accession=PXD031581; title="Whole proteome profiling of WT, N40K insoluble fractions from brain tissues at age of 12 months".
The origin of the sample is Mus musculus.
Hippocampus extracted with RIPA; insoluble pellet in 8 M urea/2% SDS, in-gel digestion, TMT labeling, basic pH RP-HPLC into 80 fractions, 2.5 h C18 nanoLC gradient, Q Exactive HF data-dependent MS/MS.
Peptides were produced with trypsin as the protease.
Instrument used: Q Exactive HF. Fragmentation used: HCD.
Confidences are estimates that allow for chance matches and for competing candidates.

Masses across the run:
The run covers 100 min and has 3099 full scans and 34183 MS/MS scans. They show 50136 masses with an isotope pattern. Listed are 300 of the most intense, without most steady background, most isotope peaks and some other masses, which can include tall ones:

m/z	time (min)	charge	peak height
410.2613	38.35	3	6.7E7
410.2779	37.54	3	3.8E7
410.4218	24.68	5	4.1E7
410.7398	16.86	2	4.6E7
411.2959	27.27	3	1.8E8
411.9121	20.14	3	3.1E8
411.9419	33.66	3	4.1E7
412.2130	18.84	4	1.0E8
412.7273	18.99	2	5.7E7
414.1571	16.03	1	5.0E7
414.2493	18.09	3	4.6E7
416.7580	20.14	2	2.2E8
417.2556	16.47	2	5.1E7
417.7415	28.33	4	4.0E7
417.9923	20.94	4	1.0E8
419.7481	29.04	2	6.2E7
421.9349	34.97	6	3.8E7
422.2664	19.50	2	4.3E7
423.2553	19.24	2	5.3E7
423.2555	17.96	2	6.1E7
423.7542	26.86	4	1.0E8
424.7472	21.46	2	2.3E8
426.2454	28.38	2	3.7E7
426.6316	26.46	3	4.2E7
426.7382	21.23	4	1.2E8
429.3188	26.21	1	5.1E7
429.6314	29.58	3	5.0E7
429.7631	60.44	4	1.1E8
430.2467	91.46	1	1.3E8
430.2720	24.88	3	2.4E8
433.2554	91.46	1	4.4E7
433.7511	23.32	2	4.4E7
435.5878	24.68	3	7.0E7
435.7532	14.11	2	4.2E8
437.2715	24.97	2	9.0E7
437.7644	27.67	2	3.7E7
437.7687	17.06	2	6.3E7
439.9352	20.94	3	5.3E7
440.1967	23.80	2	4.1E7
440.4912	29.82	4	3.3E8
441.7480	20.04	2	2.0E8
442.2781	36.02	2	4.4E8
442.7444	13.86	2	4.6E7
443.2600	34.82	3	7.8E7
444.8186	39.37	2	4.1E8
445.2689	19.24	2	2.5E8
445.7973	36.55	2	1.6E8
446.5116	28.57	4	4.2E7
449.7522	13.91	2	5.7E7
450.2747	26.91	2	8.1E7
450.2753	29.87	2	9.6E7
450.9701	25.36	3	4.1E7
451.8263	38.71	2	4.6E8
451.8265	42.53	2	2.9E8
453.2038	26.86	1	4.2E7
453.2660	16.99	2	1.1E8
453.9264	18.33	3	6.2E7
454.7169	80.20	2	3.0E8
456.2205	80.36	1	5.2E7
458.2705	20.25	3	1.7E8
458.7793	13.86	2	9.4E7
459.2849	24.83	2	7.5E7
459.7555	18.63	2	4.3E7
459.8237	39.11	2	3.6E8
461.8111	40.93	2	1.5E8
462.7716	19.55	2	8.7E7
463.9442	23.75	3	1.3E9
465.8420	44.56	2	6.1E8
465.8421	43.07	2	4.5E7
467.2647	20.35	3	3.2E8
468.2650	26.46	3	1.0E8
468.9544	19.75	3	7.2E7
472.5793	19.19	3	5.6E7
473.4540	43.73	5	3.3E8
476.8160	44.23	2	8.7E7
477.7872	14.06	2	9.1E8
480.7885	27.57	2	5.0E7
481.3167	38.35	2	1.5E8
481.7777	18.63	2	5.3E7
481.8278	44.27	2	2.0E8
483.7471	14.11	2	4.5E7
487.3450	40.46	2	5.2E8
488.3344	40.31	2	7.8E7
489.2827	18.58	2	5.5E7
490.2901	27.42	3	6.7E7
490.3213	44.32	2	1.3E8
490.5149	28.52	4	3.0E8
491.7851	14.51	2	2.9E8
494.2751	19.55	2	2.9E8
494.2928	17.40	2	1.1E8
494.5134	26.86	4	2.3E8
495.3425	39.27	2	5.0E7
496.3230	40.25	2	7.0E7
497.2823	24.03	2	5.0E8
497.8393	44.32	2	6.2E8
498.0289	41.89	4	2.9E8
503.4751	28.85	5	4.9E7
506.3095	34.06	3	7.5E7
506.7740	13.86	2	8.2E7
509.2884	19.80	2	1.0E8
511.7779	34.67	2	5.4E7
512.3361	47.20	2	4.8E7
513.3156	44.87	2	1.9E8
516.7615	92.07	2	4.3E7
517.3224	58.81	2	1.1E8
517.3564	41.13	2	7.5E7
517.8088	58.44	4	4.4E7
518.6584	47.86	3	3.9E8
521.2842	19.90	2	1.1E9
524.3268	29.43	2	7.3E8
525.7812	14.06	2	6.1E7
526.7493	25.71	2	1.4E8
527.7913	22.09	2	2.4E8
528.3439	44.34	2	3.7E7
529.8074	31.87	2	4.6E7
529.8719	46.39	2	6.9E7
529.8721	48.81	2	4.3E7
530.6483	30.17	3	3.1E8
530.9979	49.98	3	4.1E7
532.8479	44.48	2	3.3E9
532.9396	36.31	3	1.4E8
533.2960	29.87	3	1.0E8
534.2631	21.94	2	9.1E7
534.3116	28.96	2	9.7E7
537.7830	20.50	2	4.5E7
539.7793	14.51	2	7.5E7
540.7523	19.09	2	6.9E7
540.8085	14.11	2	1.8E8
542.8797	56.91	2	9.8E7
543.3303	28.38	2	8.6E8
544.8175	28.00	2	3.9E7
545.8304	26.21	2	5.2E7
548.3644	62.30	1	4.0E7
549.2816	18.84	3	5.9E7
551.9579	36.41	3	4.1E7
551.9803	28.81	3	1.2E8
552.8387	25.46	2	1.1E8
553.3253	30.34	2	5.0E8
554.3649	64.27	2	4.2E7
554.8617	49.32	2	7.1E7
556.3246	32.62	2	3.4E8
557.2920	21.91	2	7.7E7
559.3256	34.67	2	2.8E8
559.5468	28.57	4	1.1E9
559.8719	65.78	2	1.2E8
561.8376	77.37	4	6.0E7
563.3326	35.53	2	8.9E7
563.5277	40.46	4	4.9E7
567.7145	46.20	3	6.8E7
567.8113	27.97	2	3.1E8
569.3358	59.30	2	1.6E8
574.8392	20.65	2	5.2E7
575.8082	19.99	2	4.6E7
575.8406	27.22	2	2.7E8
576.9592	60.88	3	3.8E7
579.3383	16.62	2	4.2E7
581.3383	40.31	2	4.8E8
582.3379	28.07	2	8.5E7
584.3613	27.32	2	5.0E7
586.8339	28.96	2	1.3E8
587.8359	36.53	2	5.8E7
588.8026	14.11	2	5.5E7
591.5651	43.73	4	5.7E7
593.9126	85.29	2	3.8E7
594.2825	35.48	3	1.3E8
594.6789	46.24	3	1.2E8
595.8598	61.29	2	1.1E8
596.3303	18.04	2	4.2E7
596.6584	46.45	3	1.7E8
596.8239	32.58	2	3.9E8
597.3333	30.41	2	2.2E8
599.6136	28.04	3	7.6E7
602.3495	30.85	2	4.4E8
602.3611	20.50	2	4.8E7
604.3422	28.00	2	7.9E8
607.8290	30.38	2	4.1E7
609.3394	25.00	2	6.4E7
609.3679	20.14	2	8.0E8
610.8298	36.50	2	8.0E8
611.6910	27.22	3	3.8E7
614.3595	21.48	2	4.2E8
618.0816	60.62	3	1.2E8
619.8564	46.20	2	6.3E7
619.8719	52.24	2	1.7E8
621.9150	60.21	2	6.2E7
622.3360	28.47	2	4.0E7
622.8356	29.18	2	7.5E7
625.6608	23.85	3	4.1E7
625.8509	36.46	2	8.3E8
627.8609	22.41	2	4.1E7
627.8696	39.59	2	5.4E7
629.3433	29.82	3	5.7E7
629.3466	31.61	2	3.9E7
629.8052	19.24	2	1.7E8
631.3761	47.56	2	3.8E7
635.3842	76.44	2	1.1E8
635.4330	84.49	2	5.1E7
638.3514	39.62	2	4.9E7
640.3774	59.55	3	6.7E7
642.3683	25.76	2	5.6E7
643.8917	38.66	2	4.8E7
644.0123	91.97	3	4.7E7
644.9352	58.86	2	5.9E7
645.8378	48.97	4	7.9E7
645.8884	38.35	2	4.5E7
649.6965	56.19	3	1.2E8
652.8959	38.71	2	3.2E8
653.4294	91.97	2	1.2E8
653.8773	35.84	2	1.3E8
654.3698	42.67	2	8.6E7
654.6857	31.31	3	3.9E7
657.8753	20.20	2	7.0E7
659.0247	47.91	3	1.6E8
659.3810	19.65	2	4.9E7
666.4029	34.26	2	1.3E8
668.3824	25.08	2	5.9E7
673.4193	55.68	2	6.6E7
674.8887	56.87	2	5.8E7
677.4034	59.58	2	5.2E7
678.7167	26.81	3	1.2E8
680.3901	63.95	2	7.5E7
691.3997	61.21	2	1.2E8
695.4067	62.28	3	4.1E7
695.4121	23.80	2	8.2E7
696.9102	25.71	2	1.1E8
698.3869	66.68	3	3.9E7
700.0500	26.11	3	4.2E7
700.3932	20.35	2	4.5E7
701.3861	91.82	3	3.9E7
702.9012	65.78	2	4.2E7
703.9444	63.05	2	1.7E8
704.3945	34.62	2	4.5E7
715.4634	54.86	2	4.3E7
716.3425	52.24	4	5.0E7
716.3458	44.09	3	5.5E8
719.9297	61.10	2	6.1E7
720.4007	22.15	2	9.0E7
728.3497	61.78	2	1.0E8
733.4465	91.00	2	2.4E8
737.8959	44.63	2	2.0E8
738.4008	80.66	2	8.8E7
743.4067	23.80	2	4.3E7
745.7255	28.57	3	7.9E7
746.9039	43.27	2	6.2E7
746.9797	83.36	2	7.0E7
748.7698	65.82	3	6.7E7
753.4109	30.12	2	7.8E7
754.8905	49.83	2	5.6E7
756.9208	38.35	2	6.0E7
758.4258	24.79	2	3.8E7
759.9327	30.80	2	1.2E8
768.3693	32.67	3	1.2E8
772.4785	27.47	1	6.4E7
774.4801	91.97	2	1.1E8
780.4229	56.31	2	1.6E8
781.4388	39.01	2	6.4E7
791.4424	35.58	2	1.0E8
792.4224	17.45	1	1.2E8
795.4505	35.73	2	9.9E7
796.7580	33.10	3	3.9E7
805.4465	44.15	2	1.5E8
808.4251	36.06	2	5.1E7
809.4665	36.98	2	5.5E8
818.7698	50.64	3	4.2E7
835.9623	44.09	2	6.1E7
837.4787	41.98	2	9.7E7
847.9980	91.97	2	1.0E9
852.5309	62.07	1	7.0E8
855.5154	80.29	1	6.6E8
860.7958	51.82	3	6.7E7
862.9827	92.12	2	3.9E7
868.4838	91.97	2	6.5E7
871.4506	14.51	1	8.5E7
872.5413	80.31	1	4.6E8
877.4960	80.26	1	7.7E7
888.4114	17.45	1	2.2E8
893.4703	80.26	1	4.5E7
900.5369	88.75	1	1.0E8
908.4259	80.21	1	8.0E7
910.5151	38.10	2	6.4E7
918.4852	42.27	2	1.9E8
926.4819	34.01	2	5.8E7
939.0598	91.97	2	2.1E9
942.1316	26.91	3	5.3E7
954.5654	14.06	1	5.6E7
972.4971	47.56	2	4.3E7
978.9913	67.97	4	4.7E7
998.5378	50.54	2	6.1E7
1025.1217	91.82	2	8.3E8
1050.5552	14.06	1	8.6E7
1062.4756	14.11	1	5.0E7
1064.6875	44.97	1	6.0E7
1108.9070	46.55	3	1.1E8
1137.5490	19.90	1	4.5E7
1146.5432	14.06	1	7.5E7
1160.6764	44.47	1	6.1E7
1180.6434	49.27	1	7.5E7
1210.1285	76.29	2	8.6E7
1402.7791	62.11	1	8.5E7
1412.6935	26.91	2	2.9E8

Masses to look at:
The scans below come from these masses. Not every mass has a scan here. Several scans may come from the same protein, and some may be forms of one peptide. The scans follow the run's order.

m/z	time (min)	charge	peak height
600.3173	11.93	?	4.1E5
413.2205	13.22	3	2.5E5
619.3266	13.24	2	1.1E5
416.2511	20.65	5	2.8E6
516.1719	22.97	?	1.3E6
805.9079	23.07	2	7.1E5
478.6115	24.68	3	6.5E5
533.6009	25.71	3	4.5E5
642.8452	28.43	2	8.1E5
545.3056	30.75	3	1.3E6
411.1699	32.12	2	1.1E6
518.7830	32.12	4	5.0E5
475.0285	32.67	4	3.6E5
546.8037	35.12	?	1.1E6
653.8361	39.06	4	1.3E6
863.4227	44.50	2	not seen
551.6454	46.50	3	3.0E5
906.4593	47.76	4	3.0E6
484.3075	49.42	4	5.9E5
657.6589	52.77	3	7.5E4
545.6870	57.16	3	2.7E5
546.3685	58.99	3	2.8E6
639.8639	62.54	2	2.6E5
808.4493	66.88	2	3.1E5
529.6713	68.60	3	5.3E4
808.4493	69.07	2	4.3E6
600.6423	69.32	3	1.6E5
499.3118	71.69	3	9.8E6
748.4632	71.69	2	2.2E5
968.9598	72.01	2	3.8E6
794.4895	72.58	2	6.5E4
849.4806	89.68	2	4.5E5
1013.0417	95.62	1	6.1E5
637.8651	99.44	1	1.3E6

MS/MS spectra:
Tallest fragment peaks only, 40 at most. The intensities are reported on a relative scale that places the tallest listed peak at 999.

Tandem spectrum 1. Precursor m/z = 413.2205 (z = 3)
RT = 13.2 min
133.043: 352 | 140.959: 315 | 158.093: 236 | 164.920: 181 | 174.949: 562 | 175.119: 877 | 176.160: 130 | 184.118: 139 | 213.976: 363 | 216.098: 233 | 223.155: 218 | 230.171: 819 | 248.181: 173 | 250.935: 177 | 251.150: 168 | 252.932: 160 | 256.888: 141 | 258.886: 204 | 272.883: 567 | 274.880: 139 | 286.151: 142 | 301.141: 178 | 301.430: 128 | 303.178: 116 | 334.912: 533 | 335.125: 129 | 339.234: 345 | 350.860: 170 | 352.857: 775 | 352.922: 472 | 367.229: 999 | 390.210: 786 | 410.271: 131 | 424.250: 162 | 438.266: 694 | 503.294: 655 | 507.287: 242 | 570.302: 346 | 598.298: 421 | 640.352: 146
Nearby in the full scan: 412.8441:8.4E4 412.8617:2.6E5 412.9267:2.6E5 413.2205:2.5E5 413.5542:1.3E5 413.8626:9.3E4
Sequence: [TMT6plex]-HAC[Carbamidomethyl]HLSQR [99%]
Peak annotations: 133.04 (imm(C(cam))); 158.09 (y1-NH3+); 175.12 (y1+); 184.12 (b1++); 216.10 (int. SQ); 223.16 (int. HL-CO); 230.17 (intact tag); 251.15 (int. HL); 286.15 (y2-NH3+); 303.18 (y2+); 339.23 (a1+); 367.23 (b1+); 390.21 (y3+); 410.27 (a2+); 438.27 (b2+); 503.29 (y4+); 570.30 (a3+); 598.30 (b3+); 640.35 (y5+)

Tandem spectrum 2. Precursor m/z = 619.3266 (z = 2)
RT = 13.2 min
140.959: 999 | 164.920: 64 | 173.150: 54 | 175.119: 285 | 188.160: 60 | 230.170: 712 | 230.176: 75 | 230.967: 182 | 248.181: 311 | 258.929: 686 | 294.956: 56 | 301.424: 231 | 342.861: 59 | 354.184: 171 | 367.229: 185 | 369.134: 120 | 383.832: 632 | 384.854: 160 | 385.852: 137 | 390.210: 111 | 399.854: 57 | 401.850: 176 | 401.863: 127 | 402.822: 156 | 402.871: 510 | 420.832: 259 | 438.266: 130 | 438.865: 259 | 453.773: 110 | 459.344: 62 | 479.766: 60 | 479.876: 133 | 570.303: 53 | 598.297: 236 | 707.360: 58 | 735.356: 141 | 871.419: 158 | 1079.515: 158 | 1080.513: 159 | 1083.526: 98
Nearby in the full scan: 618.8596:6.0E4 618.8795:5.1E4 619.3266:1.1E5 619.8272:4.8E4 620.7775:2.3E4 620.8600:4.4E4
Same neutral mass as scan 1, at another charge and at about the same time. Shared peaks include that scan's b1+, b2+, b3+, y1+ and y3+.
Sequence: [TMT6plex]-HAC[Carbamidomethyl]HLSQR [99%]
Peak annotations: 175.12 (y1+); 230.17 (intact tag); 367.23 (b1+); 390.21 (y3+); 438.27 (b2+); 570.30 (a3+); 598.30 (b3+); 707.36 (a4+); 735.36 (b4+); 871.42 (y7+)

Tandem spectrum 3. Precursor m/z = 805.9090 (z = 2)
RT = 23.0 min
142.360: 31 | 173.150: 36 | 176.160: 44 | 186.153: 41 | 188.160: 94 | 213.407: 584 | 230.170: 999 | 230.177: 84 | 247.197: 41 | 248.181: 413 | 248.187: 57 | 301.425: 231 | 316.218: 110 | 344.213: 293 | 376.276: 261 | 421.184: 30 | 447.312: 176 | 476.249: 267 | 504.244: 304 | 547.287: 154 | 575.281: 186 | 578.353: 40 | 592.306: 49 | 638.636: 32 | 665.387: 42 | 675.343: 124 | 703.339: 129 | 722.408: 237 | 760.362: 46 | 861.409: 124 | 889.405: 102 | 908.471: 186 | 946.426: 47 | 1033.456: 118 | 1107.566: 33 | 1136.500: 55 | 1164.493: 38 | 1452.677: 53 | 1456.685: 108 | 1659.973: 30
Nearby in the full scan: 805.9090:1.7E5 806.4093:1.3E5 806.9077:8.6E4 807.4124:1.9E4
Sequence: [TMT6plex]-NC[Carbamidomethyl]AQGEGSMAK[TMT6plex] [99%]
Peak annotations: 230.17 (intact tag); 316.22 (a1+); 344.21 (b1+); 376.28 (y1+); 447.31 (y2+); 476.25 (a2+); 504.24 (b2+); 547.29 (a3+); 575.28 (b3+); 578.35 (y3+); 665.39 (y4+); 675.34 (a4+); 703.34 (b4+); 722.41 (y5+); 760.36 (b5+); 861.41 (a6+); 889.41 (b6+); 908.47 (y7+); 946.43 (b7+); 1033.46 (b8+); 1107.57 (y9+); 1136.50 (a9+); 1164.49 (b9+)

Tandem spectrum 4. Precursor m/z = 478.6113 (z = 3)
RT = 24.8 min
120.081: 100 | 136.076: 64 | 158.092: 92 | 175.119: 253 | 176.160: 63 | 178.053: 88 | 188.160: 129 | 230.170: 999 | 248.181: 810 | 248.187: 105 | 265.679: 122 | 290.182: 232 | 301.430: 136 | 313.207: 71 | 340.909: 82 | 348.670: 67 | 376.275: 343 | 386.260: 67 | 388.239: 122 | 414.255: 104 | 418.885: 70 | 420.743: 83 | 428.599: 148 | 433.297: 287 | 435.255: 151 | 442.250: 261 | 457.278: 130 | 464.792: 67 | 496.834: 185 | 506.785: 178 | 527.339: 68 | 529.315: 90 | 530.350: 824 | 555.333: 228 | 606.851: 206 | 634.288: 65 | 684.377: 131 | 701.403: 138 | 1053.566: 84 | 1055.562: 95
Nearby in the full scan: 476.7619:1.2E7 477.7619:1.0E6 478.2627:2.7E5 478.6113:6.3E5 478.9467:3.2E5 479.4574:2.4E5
Sequence: [TMT6plex]-M[Oxidation]ELERPGK[TMT6plex] [99%]
Peak annotations: 230.17 (intact tag); 265.68 (y3++); 376.28 (y1+); 433.30 (y2+); 442.25 (b2-CH4SO+); 457.28 (precursor-CH4SO+++); 464.79 (y6++); 529.32 (y7++); 530.35 (y3+); 555.33 (b3-CH4SO+); 684.38 (b4-CH4SO+)

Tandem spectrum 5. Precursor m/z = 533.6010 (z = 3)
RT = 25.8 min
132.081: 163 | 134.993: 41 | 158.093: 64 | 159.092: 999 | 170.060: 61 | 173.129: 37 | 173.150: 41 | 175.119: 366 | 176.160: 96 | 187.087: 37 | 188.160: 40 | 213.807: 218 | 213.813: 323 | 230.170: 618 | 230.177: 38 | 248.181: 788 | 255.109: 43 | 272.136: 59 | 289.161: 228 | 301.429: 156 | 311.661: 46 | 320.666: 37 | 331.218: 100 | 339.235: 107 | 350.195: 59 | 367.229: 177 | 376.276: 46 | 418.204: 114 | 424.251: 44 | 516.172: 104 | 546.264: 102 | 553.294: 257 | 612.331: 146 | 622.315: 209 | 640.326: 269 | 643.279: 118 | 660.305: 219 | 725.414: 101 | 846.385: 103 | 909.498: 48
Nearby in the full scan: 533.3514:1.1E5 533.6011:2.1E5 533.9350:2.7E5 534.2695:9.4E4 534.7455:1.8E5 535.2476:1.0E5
Sequence: [TMT6plex]-HGESLWNQENR [99%]
Peak annotations: 158.09 (y1-NH3+); 159.09 (imm(W)); 175.12 (y1+); 230.17 (intact tag); 272.14 (y2-NH3+); 289.16 (y2+); 311.66 (b4-H2O++); 320.67 (b4++); 339.24 (a1+); 367.23 (b1+); 418.20 (y3+); 424.25 (b2+); 546.26 (y4+); 553.29 (b3+); 612.33 (a4+); 622.32 (b4-H2O+); 640.33 (b4+); 643.28 (y5-NH3+); 660.31 (y5+); 846.39 (y6+)

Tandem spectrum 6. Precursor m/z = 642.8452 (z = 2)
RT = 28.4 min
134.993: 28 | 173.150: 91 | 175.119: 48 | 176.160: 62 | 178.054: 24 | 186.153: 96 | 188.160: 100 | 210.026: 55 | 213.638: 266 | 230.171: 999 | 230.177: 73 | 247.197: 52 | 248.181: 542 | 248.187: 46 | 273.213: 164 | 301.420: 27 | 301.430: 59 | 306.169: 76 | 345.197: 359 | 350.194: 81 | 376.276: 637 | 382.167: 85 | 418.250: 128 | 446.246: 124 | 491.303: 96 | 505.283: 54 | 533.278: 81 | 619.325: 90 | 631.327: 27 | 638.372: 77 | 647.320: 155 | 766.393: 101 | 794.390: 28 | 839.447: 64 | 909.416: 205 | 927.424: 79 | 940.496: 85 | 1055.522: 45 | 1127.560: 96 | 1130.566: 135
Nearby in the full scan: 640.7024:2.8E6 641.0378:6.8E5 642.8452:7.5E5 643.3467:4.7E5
Sequence: [TMT6plex]-DTSNFDK[TMT6plex] [99%]
Peak annotations: 230.17 (intact tag); 345.20 (b1+); 376.28 (y1+); 418.25 (a2+); 446.25 (b2+); 491.30 (y2+); 505.28 (a3+); 533.28 (b3+); 619.33 (a4+); 638.37 (y3+); 647.32 (b4+); 766.39 (a5+); 794.39 (b5+); 839.45 (y5+); 909.42 (b6+); 940.50 (y6+)

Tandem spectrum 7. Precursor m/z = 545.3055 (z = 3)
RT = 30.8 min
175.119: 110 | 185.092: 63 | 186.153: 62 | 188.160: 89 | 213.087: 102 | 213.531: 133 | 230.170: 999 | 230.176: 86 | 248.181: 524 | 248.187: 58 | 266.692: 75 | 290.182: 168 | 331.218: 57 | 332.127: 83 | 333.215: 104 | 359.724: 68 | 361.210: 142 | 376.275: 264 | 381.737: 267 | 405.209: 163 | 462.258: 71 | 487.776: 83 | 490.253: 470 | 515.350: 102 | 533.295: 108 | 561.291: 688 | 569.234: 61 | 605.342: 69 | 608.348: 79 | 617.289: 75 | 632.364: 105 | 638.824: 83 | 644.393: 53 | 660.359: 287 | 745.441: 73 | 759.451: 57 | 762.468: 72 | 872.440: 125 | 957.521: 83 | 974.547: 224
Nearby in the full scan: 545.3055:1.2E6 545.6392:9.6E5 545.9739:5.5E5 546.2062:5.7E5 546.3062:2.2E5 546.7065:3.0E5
Sequence: [TMT6plex]-MEAVPDTERK[TMT6plex] [99%]
Peak annotations: 185.09 (int. PD-CO); 213.09 (int. PD); 230.17 (intact tag); 266.69 (y2++); 333.22 (a1+); 361.21 (b1+); 376.28 (y1+); 381.74 (y4++); 462.26 (a2+); 487.78 (y6++); 490.25 (b2+); 515.35 (y2-NH3+); 533.30 (a3+); 561.29 (b3+); 632.36 (a4+); 644.39 (y3-NH3+); 660.36 (b4+); 745.44 (y4-NH3+); 762.47 (y4+); 872.44 (b6+); 957.52 (y6-NH3+); 974.55 (y6+)

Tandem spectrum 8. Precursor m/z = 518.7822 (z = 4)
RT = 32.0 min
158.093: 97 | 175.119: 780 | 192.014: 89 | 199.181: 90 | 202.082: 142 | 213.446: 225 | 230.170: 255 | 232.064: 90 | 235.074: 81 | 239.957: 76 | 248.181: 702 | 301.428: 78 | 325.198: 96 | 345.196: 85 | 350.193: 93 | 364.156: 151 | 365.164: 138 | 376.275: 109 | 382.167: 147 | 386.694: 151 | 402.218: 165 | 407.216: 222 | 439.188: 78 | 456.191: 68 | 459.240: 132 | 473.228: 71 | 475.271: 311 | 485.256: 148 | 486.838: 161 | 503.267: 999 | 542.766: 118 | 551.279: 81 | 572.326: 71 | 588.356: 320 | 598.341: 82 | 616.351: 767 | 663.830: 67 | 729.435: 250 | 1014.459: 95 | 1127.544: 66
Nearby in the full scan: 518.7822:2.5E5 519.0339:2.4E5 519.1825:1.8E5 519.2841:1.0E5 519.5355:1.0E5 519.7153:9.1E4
Sequence: [TMT6plex]-DGTLLLEGGGREEGQRR [90%]
Peak annotations: 158.09 (y1-NH3+); 175.12 (y1+); 230.17 (intact tag); 345.20 (b1+); 402.22 (b2+); 475.27 (a3+); 485.26 (b3-H2O+); 503.27 (b3+); 542.77 (y10-NH3++); 551.28 (y10++); 588.36 (a4+); 598.34 (b4-H2O+); 616.35 (b4+); 663.83 (y12-NH3++); 729.44 (b5+)

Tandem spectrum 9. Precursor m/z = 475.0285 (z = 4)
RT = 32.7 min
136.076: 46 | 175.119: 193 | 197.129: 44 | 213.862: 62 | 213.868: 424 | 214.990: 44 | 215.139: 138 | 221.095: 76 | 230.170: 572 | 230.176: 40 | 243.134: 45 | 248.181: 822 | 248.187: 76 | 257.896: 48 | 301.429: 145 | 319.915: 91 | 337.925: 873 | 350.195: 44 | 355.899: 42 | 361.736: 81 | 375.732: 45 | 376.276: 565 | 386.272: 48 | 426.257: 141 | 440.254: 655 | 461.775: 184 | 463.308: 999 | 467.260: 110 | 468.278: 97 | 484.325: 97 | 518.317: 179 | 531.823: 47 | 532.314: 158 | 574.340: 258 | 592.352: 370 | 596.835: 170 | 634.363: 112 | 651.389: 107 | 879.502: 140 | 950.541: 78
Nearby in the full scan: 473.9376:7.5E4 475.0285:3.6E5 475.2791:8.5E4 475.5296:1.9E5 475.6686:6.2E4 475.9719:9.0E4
Sequence: [TMT6plex]-RQHVEAIELESK[TMT6plex] [99%]
Peak annotations: 215.14 (int. IE-CO); 230.17 (intact tag); 243.13 (int. IE); 375.73 (b4++); 376.28 (y1+); 386.27 (b1+); 440.25 (b5++); 463.31 (y2+); 467.26 (b6-NH3++); 532.31 (b7++); 574.34 (y3-H2O+); 592.35 (y3+); 596.84 (b8++); 634.36 (b3-NH3+); 651.39 (b3+); 879.50 (b5+); 950.54 (b6+)

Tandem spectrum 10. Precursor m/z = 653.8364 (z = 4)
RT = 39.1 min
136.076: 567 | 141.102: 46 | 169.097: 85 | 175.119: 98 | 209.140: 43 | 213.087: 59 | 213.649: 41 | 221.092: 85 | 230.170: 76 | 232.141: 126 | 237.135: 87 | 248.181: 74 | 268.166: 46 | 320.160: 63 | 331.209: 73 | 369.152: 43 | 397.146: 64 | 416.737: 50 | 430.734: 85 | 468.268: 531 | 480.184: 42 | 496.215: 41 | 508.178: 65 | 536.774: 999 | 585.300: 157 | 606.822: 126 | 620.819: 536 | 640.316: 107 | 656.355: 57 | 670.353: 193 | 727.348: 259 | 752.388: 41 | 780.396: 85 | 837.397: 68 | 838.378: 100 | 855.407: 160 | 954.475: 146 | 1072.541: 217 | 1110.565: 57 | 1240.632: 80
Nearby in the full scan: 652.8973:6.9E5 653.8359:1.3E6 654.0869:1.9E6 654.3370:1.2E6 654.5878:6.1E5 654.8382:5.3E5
Sequence: [TMT6plex]-RVQSC[Carbamidomethyl]PDPAVYGVVQSGDHVGR [99%]
Peak annotations: 136.08 (imm(Y)); 141.10 (int. PA-CO); 169.10 (int. PA); 175.12 (y1+); 209.14 (int. HV-CO); 213.09 (int. PD); 221.09 (int. YG); 230.17 (intact tag); 232.14 (y2+); 237.14 (int. HV); 268.17 (int. PAV); 320.16 (int. VYG); 331.21 (y3+); 397.15 (int. SGDH); 430.73 (b5++); 468.27 (y4+); 536.77 (b7++); 585.30 (b8++); 620.82 (b9++); 640.32 (y6+); 670.35 (b10++); 727.35 (y7+); 780.40 (b12++); 837.40 (y8-H2O+); 838.38 (y8-NH3+); 855.41 (y8+); 954.48 (y9+); 1072.54 (b7+); 1110.57 (y11+); 1240.63 (b9+)

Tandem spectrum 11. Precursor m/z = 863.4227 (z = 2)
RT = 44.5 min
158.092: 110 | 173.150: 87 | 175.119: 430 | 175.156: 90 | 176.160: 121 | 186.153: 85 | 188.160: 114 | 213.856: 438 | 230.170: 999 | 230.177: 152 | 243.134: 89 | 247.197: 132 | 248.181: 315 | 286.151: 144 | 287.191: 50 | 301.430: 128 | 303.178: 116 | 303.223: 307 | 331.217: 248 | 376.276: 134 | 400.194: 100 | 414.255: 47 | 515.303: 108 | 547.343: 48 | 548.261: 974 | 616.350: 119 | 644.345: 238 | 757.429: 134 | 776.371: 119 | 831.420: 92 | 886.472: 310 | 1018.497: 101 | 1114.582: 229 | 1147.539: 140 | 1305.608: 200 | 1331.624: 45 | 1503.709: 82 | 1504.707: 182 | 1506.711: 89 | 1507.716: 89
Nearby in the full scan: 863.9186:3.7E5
Sequence: [TMT6plex]-TM[Oxidation]TELEIDMNQR [99%]
Peak annotations: 158.09 (y1-NH3+); 175.12 (y1+); 230.17 (intact tag); 286.15 (y2-NH3+); 303.18 (y2+); 303.22 (a1+); 331.22 (b1+); 400.19 (y3-NH3+); 414.26 (b2-CH4SO+); 515.30 (b3-CH4SO+); 548.26 (y4+); 644.35 (b4-CH4SO+); 757.43 (b5-CH4SO+); 776.37 (y6+); 831.42 (precursor-CH4SO++); 886.47 (b6-CH4SO+); 1018.50 (y8+); 1114.58 (b8-CH4SO+); 1147.54 (y9+); 1331.62 (y11-CH4SO+)

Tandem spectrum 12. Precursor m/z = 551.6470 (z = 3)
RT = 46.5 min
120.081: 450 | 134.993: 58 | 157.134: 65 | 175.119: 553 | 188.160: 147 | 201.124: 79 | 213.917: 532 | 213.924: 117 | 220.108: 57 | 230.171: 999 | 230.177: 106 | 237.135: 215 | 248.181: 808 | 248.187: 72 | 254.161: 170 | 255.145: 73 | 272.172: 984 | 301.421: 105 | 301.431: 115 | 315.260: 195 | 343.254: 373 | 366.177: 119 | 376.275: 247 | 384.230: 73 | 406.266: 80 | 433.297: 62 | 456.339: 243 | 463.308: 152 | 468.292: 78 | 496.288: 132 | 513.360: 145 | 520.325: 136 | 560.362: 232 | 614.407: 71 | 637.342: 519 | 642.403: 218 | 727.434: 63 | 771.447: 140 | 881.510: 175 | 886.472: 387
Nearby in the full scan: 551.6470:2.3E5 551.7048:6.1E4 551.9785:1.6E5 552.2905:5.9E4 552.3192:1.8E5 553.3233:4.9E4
Sequence: [TMT6plex]-LLGEEDIPREPR [99%]
Peak annotations: 175.12 (y1+); 230.17 (intact tag); 254.16 (y2-H2O+); 255.15 (y2-NH3+); 272.17 (y2+); 315.26 (a1+); 343.25 (b1+); 384.23 (y6++); 456.34 (b2+); 496.29 (int. IPRE); 513.36 (b3+); 614.41 (a4+); 637.34 (y5-NH3+); 642.40 (b4+); 771.45 (b5+); 886.47 (b6+)

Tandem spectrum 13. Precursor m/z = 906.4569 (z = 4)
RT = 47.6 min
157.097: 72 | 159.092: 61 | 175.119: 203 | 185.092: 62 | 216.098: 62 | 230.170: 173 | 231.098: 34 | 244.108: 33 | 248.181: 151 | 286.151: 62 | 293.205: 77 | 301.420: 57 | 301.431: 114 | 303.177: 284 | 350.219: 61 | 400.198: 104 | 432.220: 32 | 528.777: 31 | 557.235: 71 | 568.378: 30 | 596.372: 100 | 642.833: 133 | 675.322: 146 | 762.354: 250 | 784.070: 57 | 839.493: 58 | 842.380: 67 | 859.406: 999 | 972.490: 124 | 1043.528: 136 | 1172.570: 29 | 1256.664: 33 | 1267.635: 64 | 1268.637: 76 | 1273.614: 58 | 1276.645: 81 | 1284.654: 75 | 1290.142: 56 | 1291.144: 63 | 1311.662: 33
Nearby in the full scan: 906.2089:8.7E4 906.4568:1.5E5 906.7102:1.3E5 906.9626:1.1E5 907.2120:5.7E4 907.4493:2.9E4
Sequence: [TMT6plex]-VRQPEGC[Carbamidomethyl]VEPLRPQSGNTNTEALPSGWEQR at M+1 [80%]; alternatively something else [20%]
Peak annotations: 157.10 (int. PS-CO); 159.09 (imm(W)); 175.12 (y1+); 185.09 (int. PS); 216.10 (int. QS); 230.17 (intact tag); 231.10 (int. TE); 244.11 (int. GW); 286.15 (y2-NH3+); 303.18 (y2+); 432.22 (y3+); 528.78 (b7++); 557.24 (int. PSGWE); 596.37 (b3-NH3+); 642.83 (b9++); 675.32 (y5+); 762.35 (y6+); 839.49 (b5+); 842.38 (y7-NH3+); 859.41 (y7+); 972.49 (y8+); 1043.53 (y9+); 1172.57 (y10+); 1256.66 (a9+); 1267.64 (b9-NH3+); 1268.64 (b9-NH3+ isotope); 1273.61 (y11+); 1284.65 (b9+); 1290.14 (b21++)

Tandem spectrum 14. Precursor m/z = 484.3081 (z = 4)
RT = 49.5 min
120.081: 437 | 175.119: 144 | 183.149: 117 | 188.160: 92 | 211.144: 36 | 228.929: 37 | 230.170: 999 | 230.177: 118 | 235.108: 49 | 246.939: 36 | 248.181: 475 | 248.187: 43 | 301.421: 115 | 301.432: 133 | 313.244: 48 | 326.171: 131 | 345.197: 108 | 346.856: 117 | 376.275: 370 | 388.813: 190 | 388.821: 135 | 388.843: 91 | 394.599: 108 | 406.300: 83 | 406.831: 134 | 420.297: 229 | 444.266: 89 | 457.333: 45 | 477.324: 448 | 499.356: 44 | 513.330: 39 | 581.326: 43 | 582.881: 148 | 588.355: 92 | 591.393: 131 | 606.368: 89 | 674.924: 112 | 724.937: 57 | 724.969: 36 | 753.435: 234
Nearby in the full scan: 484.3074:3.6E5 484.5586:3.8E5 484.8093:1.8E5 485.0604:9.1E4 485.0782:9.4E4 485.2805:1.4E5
Sequence: [TMT6plex]-LRK[TMT6plex]PLDFETK[TMT6plex] [99%]
Peak annotations: 120.08 (imm(F)); 230.17 (intact tag); 326.17 (int. PLD); 376.28 (y1+); 394.60 (b6+++); 420.30 (b3-NH3++); 477.32 (y2+); 499.36 (b2+); 582.88 (b6-NH3++); 588.36 (y3-H2O+); 591.39 (b6++); 606.37 (y3+); 753.44 (y4+)

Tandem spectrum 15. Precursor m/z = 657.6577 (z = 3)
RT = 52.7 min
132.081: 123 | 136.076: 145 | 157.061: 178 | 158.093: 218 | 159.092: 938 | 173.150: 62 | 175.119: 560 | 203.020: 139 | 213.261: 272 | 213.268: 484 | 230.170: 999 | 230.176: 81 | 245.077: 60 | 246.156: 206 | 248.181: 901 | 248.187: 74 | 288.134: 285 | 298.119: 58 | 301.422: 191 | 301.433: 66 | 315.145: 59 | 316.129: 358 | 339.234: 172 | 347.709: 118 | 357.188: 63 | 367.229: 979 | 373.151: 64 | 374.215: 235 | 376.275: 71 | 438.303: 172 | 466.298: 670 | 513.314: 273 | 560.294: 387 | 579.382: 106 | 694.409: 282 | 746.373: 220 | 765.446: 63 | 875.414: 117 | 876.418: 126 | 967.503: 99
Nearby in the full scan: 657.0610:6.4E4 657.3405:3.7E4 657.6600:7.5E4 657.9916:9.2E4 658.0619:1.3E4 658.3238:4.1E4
Sequence: [TMT6plex]-HVIDASDEEWWQAR [99%]
Peak annotations: 158.09 (y1-NH3+); 159.09 (imm(W)); 175.12 (y1+); 230.17 (intact tag); 245.08 (int. DE); 246.16 (y2+); 288.13 (int. EW-CO); 298.12 (int. EW-H2O); 315.15 (int. WQ); 316.13 (int. EW); 339.23 (a1+); 347.71 (b4++); 357.19 (y3-NH3+); 367.23 (b1+); 374.22 (y3+); 438.30 (a2+); 466.30 (b2+); 560.29 (y4+); 579.38 (b3+); 694.41 (b4+); 746.37 (y5+); 765.45 (b5+); 875.41 (y6+); 876.42 (y6+ isotope); 967.50 (b7+)

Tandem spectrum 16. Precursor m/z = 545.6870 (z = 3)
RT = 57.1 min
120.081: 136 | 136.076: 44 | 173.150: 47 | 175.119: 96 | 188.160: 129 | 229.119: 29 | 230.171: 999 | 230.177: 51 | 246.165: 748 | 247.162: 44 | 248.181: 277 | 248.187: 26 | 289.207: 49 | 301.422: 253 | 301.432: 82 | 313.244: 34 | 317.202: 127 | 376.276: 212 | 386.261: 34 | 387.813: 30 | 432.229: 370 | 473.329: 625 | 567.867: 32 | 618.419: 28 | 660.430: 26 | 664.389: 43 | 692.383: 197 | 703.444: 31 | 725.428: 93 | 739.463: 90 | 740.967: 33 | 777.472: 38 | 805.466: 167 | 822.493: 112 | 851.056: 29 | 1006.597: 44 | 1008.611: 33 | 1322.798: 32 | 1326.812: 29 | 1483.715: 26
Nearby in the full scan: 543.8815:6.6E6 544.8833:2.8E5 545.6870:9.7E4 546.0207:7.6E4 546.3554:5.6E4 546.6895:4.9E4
Sequence: [TMT6plex]-SDLFLK[TMT6plex]PK[TMT6plex] [99%]
Peak annotations: 120.08 (imm(F)); 230.17 (intact tag); 289.21 (a1+); 317.20 (b1+); 376.28 (y1+); 432.23 (b2+); 473.33 (y2+); 618.42 (int. FLK[TMT6plex]); 664.39 (a4+); 692.38 (b4+); 777.47 (a5+); 805.47 (b5+)

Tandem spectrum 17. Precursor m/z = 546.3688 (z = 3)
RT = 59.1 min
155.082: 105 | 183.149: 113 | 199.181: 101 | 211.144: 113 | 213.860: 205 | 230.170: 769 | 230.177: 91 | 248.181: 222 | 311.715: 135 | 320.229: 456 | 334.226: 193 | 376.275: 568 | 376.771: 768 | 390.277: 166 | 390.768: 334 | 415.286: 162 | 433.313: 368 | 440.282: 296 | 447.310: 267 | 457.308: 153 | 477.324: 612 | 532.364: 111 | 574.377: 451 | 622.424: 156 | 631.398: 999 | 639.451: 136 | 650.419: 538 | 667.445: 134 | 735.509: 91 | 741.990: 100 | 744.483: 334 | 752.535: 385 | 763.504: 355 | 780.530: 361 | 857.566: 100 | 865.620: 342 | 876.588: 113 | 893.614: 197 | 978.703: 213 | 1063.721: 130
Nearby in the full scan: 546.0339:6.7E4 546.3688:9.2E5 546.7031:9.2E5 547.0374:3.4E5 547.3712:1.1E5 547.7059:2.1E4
Sequence: [TMT6plex]-ARPIIILGPTK[TMT6plex] [99%]
Peak annotations: 155.08 (int. GP); 183.15 (int. PI-CO); 211.14 (int. PI); 230.17 (intact tag); 334.23 (b4++); 376.28 (y1+); 390.77 (b5++); 440.28 (b2-NH3+); 447.31 (b6++); 457.31 (b2+); 477.32 (y2+); 532.36 (b8++); 574.38 (y3+); 631.40 (y4+); 639.45 (a4+); 650.42 (b4-NH3+); 667.45 (b4+); 744.48 (y5+); 752.54 (a5+); 763.50 (b5-NH3+); 780.53 (b5+); 857.57 (y6+); 865.62 (a6+); 876.59 (b6-NH3+); 893.61 (b6+); 1063.72 (b8+)

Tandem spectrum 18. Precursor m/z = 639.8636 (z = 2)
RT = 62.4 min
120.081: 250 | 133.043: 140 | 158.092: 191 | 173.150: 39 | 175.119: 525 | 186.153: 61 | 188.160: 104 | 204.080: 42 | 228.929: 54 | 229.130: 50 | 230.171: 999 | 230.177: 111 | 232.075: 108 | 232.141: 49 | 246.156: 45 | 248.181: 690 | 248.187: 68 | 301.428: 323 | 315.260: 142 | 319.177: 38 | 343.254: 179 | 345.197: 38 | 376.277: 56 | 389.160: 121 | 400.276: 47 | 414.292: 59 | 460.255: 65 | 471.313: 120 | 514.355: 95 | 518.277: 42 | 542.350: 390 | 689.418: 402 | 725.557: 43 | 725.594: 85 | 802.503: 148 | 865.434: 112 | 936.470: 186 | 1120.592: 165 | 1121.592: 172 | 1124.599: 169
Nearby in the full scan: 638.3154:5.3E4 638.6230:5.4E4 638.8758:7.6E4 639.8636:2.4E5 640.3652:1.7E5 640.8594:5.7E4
Sequence: [TMT6plex]-LAGAFLAC[Carbamidomethyl]AR [99%]
Peak annotations: 120.08 (imm(F)); 133.04 (imm(C(cam))); 158.09 (y1-NH3+); 175.12 (y1+); 204.08 (int. AC[Carbamidomethyl]-CO); 229.13 (y2-NH3+); 230.17 (intact tag); 232.08 (int. AC[Carbamidomethyl]); 246.16 (y2+); 315.26 (a1+); 343.25 (b1+); 389.16 (y3-NH3+); 414.29 (b2+); 471.31 (b3+); 514.36 (a4+); 542.35 (b4+); 689.42 (b5+); 802.50 (b6+); 865.43 (y8+); 936.47 (y9+)

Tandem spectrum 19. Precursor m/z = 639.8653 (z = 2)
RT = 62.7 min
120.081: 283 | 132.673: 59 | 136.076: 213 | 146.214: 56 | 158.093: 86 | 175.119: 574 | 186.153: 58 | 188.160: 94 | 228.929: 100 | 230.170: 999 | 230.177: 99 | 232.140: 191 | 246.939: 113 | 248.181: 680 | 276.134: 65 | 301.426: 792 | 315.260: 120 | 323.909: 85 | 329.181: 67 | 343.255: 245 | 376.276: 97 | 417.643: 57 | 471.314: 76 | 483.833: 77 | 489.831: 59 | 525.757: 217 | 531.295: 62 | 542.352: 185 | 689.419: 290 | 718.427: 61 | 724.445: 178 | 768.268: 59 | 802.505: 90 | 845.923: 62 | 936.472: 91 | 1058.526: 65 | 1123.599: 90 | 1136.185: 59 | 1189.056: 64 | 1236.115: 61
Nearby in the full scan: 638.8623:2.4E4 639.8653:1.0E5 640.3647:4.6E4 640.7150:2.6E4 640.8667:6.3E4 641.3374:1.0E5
Same precursor as scan 18 and at about the same time. Shared peaks include that scan's b1+, b3+, b4+, b5+, b6+, y1+ and y9+.
Sequence: [TMT6plex]-LAGAFLAC[Carbamidomethyl]AR [99%]
Peak annotations: 120.08 (imm(F)); 158.09 (y1-NH3+); 175.12 (y1+); 230.17 (intact tag); 276.13 (int. GAF); 315.26 (a1+); 343.26 (b1+); 471.31 (b3+); 542.35 (b4+); 689.42 (b5+); 802.51 (b6+); 936.47 (y9+)

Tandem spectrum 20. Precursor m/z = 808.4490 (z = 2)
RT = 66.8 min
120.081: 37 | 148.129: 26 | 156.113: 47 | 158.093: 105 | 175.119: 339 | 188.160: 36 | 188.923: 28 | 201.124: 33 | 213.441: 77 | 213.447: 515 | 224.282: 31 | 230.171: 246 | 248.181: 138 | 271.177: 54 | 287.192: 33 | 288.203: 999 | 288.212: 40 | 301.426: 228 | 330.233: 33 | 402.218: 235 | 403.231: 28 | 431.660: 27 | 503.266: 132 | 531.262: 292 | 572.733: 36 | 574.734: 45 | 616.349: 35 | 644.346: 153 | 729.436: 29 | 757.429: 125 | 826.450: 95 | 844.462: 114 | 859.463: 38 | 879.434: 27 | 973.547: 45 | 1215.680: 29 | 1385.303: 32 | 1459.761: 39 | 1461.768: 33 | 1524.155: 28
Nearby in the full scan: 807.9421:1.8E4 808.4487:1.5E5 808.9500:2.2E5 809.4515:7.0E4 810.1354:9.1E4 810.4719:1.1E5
Sequence: [TMT6plex]-GDQ[Deamidated]ILSVNGVDLR [99%]
Peak annotations: 158.09 (y1-NH3+); 175.12 (y1+); 201.12 (int. LS); 230.17 (intact tag); 271.18 (y2-NH3+); 287.19 (b1+); 288.20 (y2+); 402.22 (b2+); 403.23 (y3+); 503.27 (a3+); 531.26 (b3+); 616.35 (a4+); 644.35 (b4+); 729.44 (a5+); 757.43 (b5+); 826.45 (b6-H2O+); 844.46 (b6+); 859.46 (y8+)

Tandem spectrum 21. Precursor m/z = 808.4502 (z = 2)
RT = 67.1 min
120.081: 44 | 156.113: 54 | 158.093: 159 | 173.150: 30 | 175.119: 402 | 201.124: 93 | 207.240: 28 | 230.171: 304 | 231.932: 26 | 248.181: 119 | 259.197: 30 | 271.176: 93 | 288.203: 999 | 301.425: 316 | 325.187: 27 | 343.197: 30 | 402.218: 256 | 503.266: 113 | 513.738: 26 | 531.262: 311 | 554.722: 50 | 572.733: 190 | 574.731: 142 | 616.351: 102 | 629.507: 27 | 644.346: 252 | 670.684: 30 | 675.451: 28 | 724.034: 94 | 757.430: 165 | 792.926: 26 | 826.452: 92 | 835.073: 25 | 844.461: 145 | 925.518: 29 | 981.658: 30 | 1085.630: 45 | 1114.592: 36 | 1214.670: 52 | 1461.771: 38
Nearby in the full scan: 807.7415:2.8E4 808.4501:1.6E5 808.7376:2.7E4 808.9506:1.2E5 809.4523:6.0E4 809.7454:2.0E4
The same precursor as scan 20 and at about the same time. Recurring here: scan 20's b2+, b3+, b4+, b5+, b6+, y1+ and y2+.
Sequence: [TMT6plex]-GDQ[Deamidated]ILSVNGVDLR [99%]
Peak annotations: 158.09 (y1-NH3+); 175.12 (y1+); 201.12 (int. LS); 230.17 (intact tag); 259.20 (a1+); 271.18 (y2-NH3+); 288.20 (y2+); 402.22 (b2+); 503.27 (a3+); 531.26 (b3+); 616.35 (a4+); 644.35 (b4+); 757.43 (b5+); 826.45 (b6-H2O+); 844.46 (b6+); 925.52 (b7-H2O+); 1085.63 (y10+); 1114.59 (b9+); 1214.67 (y11+)

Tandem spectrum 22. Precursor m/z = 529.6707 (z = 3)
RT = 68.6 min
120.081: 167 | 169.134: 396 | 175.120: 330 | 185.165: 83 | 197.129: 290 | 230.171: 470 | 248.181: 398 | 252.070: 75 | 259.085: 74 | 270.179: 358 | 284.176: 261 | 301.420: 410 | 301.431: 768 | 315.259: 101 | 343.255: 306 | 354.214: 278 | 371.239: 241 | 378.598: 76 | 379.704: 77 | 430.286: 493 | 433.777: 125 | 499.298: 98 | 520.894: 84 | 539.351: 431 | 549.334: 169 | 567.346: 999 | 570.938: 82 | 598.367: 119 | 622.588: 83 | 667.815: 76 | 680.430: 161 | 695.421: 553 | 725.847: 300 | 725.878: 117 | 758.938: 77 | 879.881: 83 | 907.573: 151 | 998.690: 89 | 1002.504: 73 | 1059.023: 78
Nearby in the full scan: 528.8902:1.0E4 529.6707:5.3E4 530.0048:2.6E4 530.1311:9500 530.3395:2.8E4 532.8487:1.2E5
Sequence: [TMT6plex]-ISHLVLPVQPVR [99%]
Peak annotations: 169.13 (int. PV-CO); 175.12 (y1+); 197.13 (int. PV); 230.17 (intact tag); 284.18 (b3++); 315.26 (a1+); 343.26 (b1+); 354.21 (y3-NH3+); 371.24 (y3+); 430.29 (b2+); 499.30 (y4+); 539.35 (a3+); 549.33 (b3-H2O+); 567.35 (b3+); 598.37 (y5+); 680.43 (b4+); 695.42 (y6+); 907.57 (y8+)

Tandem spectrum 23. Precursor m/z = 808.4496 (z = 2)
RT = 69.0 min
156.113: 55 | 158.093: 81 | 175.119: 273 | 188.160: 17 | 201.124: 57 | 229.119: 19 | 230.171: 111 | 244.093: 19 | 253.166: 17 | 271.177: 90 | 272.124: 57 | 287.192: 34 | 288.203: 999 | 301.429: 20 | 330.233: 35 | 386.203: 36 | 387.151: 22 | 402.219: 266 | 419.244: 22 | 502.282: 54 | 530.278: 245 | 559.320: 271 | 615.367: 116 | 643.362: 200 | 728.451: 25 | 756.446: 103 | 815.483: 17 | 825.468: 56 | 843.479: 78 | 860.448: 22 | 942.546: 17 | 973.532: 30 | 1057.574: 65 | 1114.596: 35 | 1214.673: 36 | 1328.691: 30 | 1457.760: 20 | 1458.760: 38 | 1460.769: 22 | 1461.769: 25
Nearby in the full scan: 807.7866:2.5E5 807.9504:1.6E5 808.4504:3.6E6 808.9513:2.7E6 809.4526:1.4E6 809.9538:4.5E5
The same precursor as scan 21, but 2 min later. A modification may sit on another residue here, which would move the fragments between the two sites. The peaks in common include scan 21's b2+, b9+, y1+, y2+ and y11+.
Sequence: [TMT6plex]-GDQILSVN[Deamidated]GVDLR [99%]
Peak annotations: 158.09 (y1-NH3+); 175.12 (y1+); 201.12 (int. LS); 229.12 (int. DL); 230.17 (intact tag); 244.09 (int. DQ); 271.18 (y2-NH3+); 272.12 (int. VN[Deamidated]G); 287.19 (b1+); 288.20 (y2+); 386.20 (y3-NH3+); 387.15 (int. N[Deamidated]GVD); 402.22 (b2+); 502.28 (a3+); 530.28 (b3+); 559.32 (y5+); 615.37 (a4+); 643.36 (b4+); 728.45 (a5+); 756.45 (b5+); 815.48 (a6+); 825.47 (b6-H2O+); 843.48 (b6+); 860.45 (y8+); 942.55 (b7+); 973.53 (y9+); 1057.57 (b8+); 1114.60 (b9+); 1214.67 (y11+); 1328.69 (b11+)

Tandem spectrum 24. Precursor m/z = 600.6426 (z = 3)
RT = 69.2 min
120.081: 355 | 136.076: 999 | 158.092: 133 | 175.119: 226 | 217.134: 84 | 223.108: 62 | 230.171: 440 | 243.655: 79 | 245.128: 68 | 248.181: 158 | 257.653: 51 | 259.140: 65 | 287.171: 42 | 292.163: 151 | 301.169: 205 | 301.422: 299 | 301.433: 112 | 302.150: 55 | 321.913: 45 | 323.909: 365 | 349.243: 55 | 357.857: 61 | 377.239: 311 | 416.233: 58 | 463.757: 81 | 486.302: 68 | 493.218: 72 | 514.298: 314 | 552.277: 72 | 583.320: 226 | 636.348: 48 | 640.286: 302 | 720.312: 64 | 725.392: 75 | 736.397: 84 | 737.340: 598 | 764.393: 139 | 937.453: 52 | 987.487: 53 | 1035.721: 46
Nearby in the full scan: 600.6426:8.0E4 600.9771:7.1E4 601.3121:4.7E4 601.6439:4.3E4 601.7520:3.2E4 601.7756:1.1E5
Sequence: [TMT6plex]-FHSYVSLPFGC[Carbamidomethyl]TR [99%]
Peak annotations: 120.08 (imm(F)); 136.08 (imm(Y)); 158.09 (y1-NH3+); 175.12 (y1+); 217.13 (int. PF-CO); 230.17 (intact tag); 245.13 (int. PF); 257.65 (b2++); 259.14 (y2-NH3+); 292.16 (b3-H2O++); 301.17 (b3++); 302.15 (int. PFG); 349.24 (a1+); 377.24 (b1+); 486.30 (a2+); 493.22 (y4+); 514.30 (b2+); 583.32 (b3-H2O+); 640.29 (y5+); 720.31 (y6-NH3+); 736.40 (a4+); 737.34 (y6+); 764.39 (b4+); 937.45 (y8+)

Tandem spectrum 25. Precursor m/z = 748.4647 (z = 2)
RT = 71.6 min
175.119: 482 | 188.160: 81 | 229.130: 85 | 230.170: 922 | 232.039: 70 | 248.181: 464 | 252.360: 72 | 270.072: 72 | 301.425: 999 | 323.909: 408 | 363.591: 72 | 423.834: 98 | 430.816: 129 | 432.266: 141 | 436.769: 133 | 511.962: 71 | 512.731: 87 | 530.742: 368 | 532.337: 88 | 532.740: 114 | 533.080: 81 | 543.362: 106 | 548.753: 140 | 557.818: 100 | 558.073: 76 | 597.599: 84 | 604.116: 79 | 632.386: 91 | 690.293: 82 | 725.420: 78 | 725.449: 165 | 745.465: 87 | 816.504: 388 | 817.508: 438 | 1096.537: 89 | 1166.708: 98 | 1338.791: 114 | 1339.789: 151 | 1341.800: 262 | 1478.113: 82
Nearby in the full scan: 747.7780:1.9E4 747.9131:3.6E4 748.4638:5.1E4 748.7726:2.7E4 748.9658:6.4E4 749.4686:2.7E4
Sequence: [TMT6plex]-TTVTLAHLLAAR [99%]
Peak annotations: 175.12 (y1+); 229.13 (y2-NH3+); 230.17 (intact tag); 432.27 (b2+); 543.36 (y5+); 632.39 (b4+); 745.47 (b5+); 816.50 (b6+)

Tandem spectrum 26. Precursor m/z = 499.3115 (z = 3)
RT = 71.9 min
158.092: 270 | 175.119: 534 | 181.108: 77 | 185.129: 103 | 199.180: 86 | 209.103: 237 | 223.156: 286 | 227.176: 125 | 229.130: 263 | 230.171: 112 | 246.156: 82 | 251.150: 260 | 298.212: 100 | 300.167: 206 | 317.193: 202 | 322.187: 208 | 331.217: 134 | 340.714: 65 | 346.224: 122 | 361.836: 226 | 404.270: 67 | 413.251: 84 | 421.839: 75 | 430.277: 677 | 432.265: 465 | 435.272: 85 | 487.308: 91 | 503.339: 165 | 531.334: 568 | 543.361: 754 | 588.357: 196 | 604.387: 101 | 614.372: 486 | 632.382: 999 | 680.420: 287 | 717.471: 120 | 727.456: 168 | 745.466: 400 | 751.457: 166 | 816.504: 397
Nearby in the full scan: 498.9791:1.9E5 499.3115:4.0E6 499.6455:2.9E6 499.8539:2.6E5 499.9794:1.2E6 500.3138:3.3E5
The same neutral mass as scan 25, at another charge and at about the same time. Recurring here: that scan's b2+, b4+, b5+, b6+, y1+ and y5+.
Sequence: [TMT6plex]-TTVTLAHLLAAR [99%]
Peak annotations: 158.09 (y1-NH3+); 175.12 (y1+); 181.11 (int. AH-CO); 185.13 (int. LA); 199.18 (int. LL-CO); 209.10 (int. AH); 223.16 (int. HL-CO); 227.18 (int. LL); 229.13 (y2-NH3+); 230.17 (intact tag); 246.16 (y2+); 251.15 (int. HL); 298.21 (int. LLA); 300.17 (y3-NH3+); 317.19 (y3+); 322.19 (int. LAH); 331.22 (b1+); 340.71 (y6++); 404.27 (a2+); 413.25 (y4-NH3+); 430.28 (y4+); 432.27 (b2+); 435.27 (int. LAHL); 503.34 (a3+); 531.33 (b3+); 543.36 (y5+); 604.39 (a4+); 614.37 (b4-H2O+); 632.38 (b4+); 680.42 (y6+); 717.47 (a5+); 727.46 (b5-H2O+); 745.47 (b5+); 751.46 (y7+); 816.50 (b6+)

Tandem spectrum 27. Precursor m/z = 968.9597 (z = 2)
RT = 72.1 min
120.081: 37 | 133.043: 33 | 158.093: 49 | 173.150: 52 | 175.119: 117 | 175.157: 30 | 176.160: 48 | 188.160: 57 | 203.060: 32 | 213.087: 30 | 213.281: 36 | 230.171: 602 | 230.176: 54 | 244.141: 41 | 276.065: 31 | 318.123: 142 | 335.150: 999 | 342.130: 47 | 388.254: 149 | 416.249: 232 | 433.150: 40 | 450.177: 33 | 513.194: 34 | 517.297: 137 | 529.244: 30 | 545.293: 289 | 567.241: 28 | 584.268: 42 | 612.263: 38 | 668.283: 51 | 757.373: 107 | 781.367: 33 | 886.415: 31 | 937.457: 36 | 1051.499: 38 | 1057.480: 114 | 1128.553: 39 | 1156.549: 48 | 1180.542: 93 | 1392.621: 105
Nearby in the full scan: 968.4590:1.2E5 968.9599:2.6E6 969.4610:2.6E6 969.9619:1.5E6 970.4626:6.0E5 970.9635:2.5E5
Sequence: [TMT6plex]-WEPDENGVIAFDC[Carbamidomethyl]R [99%]
Peak annotations: 120.08 (imm(F)); 133.04 (imm(C(cam))); 158.09 (y1-NH3+); 175.12 (y1+); 213.09 (int. PD); 230.17 (intact tag); 276.07 (int. DC[Carbamidomethyl]); 318.12 (y2-NH3+); 335.15 (y2+); 342.13 (int. EPD); 388.25 (a1+); 416.25 (b1+); 433.15 (y3-NH3+); 450.18 (y3+); 513.19 (int. PDENG); 517.30 (a2+); 545.29 (b2+); 612.26 (int. PDENGV); 668.28 (y5+); 757.37 (b4+); 781.37 (y6+); 886.42 (b5+); 937.46 (y8+); 1051.50 (y9+); 1057.48 (b7+); 1128.55 (a8+); 1156.55 (b8+); 1180.54 (y10+); 1392.62 (y12+)

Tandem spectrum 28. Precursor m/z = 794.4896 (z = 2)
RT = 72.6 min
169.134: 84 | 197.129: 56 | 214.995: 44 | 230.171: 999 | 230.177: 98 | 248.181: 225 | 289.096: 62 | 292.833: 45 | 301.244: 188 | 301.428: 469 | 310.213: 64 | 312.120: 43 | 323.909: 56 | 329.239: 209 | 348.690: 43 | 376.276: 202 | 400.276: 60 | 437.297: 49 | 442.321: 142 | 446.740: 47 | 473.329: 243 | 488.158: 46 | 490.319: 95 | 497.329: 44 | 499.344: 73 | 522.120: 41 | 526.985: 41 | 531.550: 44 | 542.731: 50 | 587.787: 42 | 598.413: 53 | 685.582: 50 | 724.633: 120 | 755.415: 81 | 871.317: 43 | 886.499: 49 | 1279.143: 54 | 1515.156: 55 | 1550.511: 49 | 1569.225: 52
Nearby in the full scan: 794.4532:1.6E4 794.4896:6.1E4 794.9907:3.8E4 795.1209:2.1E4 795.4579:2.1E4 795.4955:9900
Sequence: [TMT6plex]-VIGVC[Carbamidomethyl]QLVNK[TMT6plex] [99%]
Peak annotations: 230.17 (intact tag); 301.24 (a1+); 329.24 (b1+); 376.28 (y1+); 442.32 (b2+); 490.32 (y2+); 499.34 (b3+); 598.41 (b4+); 886.50 (b6+)

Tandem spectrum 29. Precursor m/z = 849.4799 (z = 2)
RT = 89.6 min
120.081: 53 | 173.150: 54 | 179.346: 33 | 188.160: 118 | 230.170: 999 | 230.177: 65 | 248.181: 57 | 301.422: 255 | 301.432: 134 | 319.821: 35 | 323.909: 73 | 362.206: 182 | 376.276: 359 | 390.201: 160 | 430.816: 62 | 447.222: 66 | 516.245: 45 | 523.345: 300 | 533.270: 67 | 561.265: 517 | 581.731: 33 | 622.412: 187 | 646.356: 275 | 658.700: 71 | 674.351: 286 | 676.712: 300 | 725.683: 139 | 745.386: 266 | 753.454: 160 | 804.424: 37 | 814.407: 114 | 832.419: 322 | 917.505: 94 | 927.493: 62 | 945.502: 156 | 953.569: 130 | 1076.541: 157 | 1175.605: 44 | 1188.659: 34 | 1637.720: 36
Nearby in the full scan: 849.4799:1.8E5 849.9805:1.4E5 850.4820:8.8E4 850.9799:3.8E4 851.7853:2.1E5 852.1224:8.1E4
Sequence: [TMT6plex]-C[Carbamidomethyl]GNIASIMVFK[TMT6plex] [99%]
Peak annotations: 120.08 (imm(F)); 230.17 (intact tag); 362.21 (a1+); 376.28 (y1+); 390.20 (b1+); 447.22 (b2+); 523.35 (y2+); 533.27 (a3+); 561.27 (b3+); 622.41 (y3+); 646.36 (a4+); 674.35 (b4+); 745.39 (b5+); 753.45 (y4+); 804.42 (a6+); 814.41 (b6-H2O+); 832.42 (b6+); 917.51 (a7+); 927.49 (b7-H2O+); 945.50 (b7+); 953.57 (y6+); 1076.54 (b8+); 1175.61 (b9+)

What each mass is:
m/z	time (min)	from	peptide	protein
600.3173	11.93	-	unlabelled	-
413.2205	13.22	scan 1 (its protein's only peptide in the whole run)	[TMT6plex]-HAC[Carbamidomethyl]HLSQR	Pdxdc1 (rests on one peptide)
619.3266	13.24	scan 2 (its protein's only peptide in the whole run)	[TMT6plex]-HAC[Carbamidomethyl]HLSQR	Pdxdc1 (rests on one peptide)
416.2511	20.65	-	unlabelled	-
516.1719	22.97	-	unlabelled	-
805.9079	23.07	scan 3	[TMT6plex]-NC[Carbamidomethyl]AQGEGSMAK[TMT6plex]	Ube2o
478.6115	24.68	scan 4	[TMT6plex]-M[Oxidation]ELERPGK[TMT6plex]	Fga
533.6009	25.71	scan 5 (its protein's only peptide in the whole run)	[TMT6plex]-HGESLWNQENR	Pgam2 (rests on one peptide)
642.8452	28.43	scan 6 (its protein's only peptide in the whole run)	[TMT6plex]-DTSNFDK[TMT6plex]	Prkcb (rests on one peptide)
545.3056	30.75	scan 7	[TMT6plex]-MEAVPDTERK[TMT6plex]	Ube2o
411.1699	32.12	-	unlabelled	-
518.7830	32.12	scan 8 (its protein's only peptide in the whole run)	[TMT6plex]-DGTLLLEGGGREEGQRR	Kcnq3 (rests on one peptide)
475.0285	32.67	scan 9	[TMT6plex]-RQHVEAIELESK[TMT6plex]	Ktn1
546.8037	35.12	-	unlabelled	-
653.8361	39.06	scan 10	[TMT6plex]-RVQSC[Carbamidomethyl]PDPAVYGVVQSGDHVGR	Ube2o
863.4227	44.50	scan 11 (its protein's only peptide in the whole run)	[TMT6plex]-TM[Oxidation]TELEIDMNQR	Usp5 (rests on one peptide)
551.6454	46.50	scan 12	[TMT6plex]-LLGEEDIPREPR	Dlg4
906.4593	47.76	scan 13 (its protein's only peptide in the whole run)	[TMT6plex]-VRQPEGC[Carbamidomethyl]VEPLRPQSGNTNTEALPSGWEQR at M+1 (uncertain)	Wwp1, if the peptide is right (rests on one peptide)
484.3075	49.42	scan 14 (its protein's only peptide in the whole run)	[TMT6plex]-LRK[TMT6plex]PLDFETK[TMT6plex]	Cdh8 (rests on one peptide)
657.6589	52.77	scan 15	[TMT6plex]-HVIDASDEEWWQAR	Dlg4
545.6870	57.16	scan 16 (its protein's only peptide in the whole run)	[TMT6plex]-SDLFLK[TMT6plex]PK[TMT6plex]	Rgs10 (rests on one peptide)
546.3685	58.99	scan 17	[TMT6plex]-ARPIIILGPTK[TMT6plex]	Dlg4
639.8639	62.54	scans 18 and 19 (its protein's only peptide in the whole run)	[TMT6plex]-LAGAFLAC[Carbamidomethyl]AR	Coq8b (rests on one peptide)
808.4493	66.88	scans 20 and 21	[TMT6plex]-GDQ[Deamidated]ILSVNGVDLR	Dlg4
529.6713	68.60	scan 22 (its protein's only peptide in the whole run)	[TMT6plex]-ISHLVLPVQPVR	Tor1aip2 (rests on one peptide)
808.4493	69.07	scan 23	[TMT6plex]-GDQILSVN[Deamidated]GVDLR	Dlg4
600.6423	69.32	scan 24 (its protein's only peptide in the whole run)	[TMT6plex]-FHSYVSLPFGC[Carbamidomethyl]TR	Plxna2 (rests on one peptide)
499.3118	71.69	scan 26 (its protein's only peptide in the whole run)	[TMT6plex]-TTVTLAHLLAAR	Fam98b (rests on one peptide)
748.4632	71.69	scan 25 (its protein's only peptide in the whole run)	[TMT6plex]-TTVTLAHLLAAR	Fam98b (rests on one peptide)
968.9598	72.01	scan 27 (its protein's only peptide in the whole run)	[TMT6plex]-WEPDENGVIAFDC[Carbamidomethyl]R	Cacna2d3 (rests on one peptide)
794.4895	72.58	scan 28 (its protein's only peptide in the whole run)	[TMT6plex]-VIGVC[Carbamidomethyl]QLVNK[TMT6plex]	Pde5a (rests on one peptide)
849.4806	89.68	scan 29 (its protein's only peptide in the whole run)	[TMT6plex]-C[Carbamidomethyl]GNIASIMVFK[TMT6plex]	Ppp6c (rests on one peptide)
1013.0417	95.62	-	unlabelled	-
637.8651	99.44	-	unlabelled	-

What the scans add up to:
- Scans 3, 7 and 10: 3 peptides of (E3-independent) E2 ubiquitin-conjugating enzyme UBE2O (Ube2o, Q6ZPJ3). These scans cover residues 369-379, 589-610 and 876-885 of its 1288 residues.
- Scans 12, 15, 17, 20, 21 and 23: 4 peptides of Disks large homolog 4 (Dlg4, Q62108). These scans cover residues 301-312, 356-368, 461-474 and 534-544 of its 724 residues.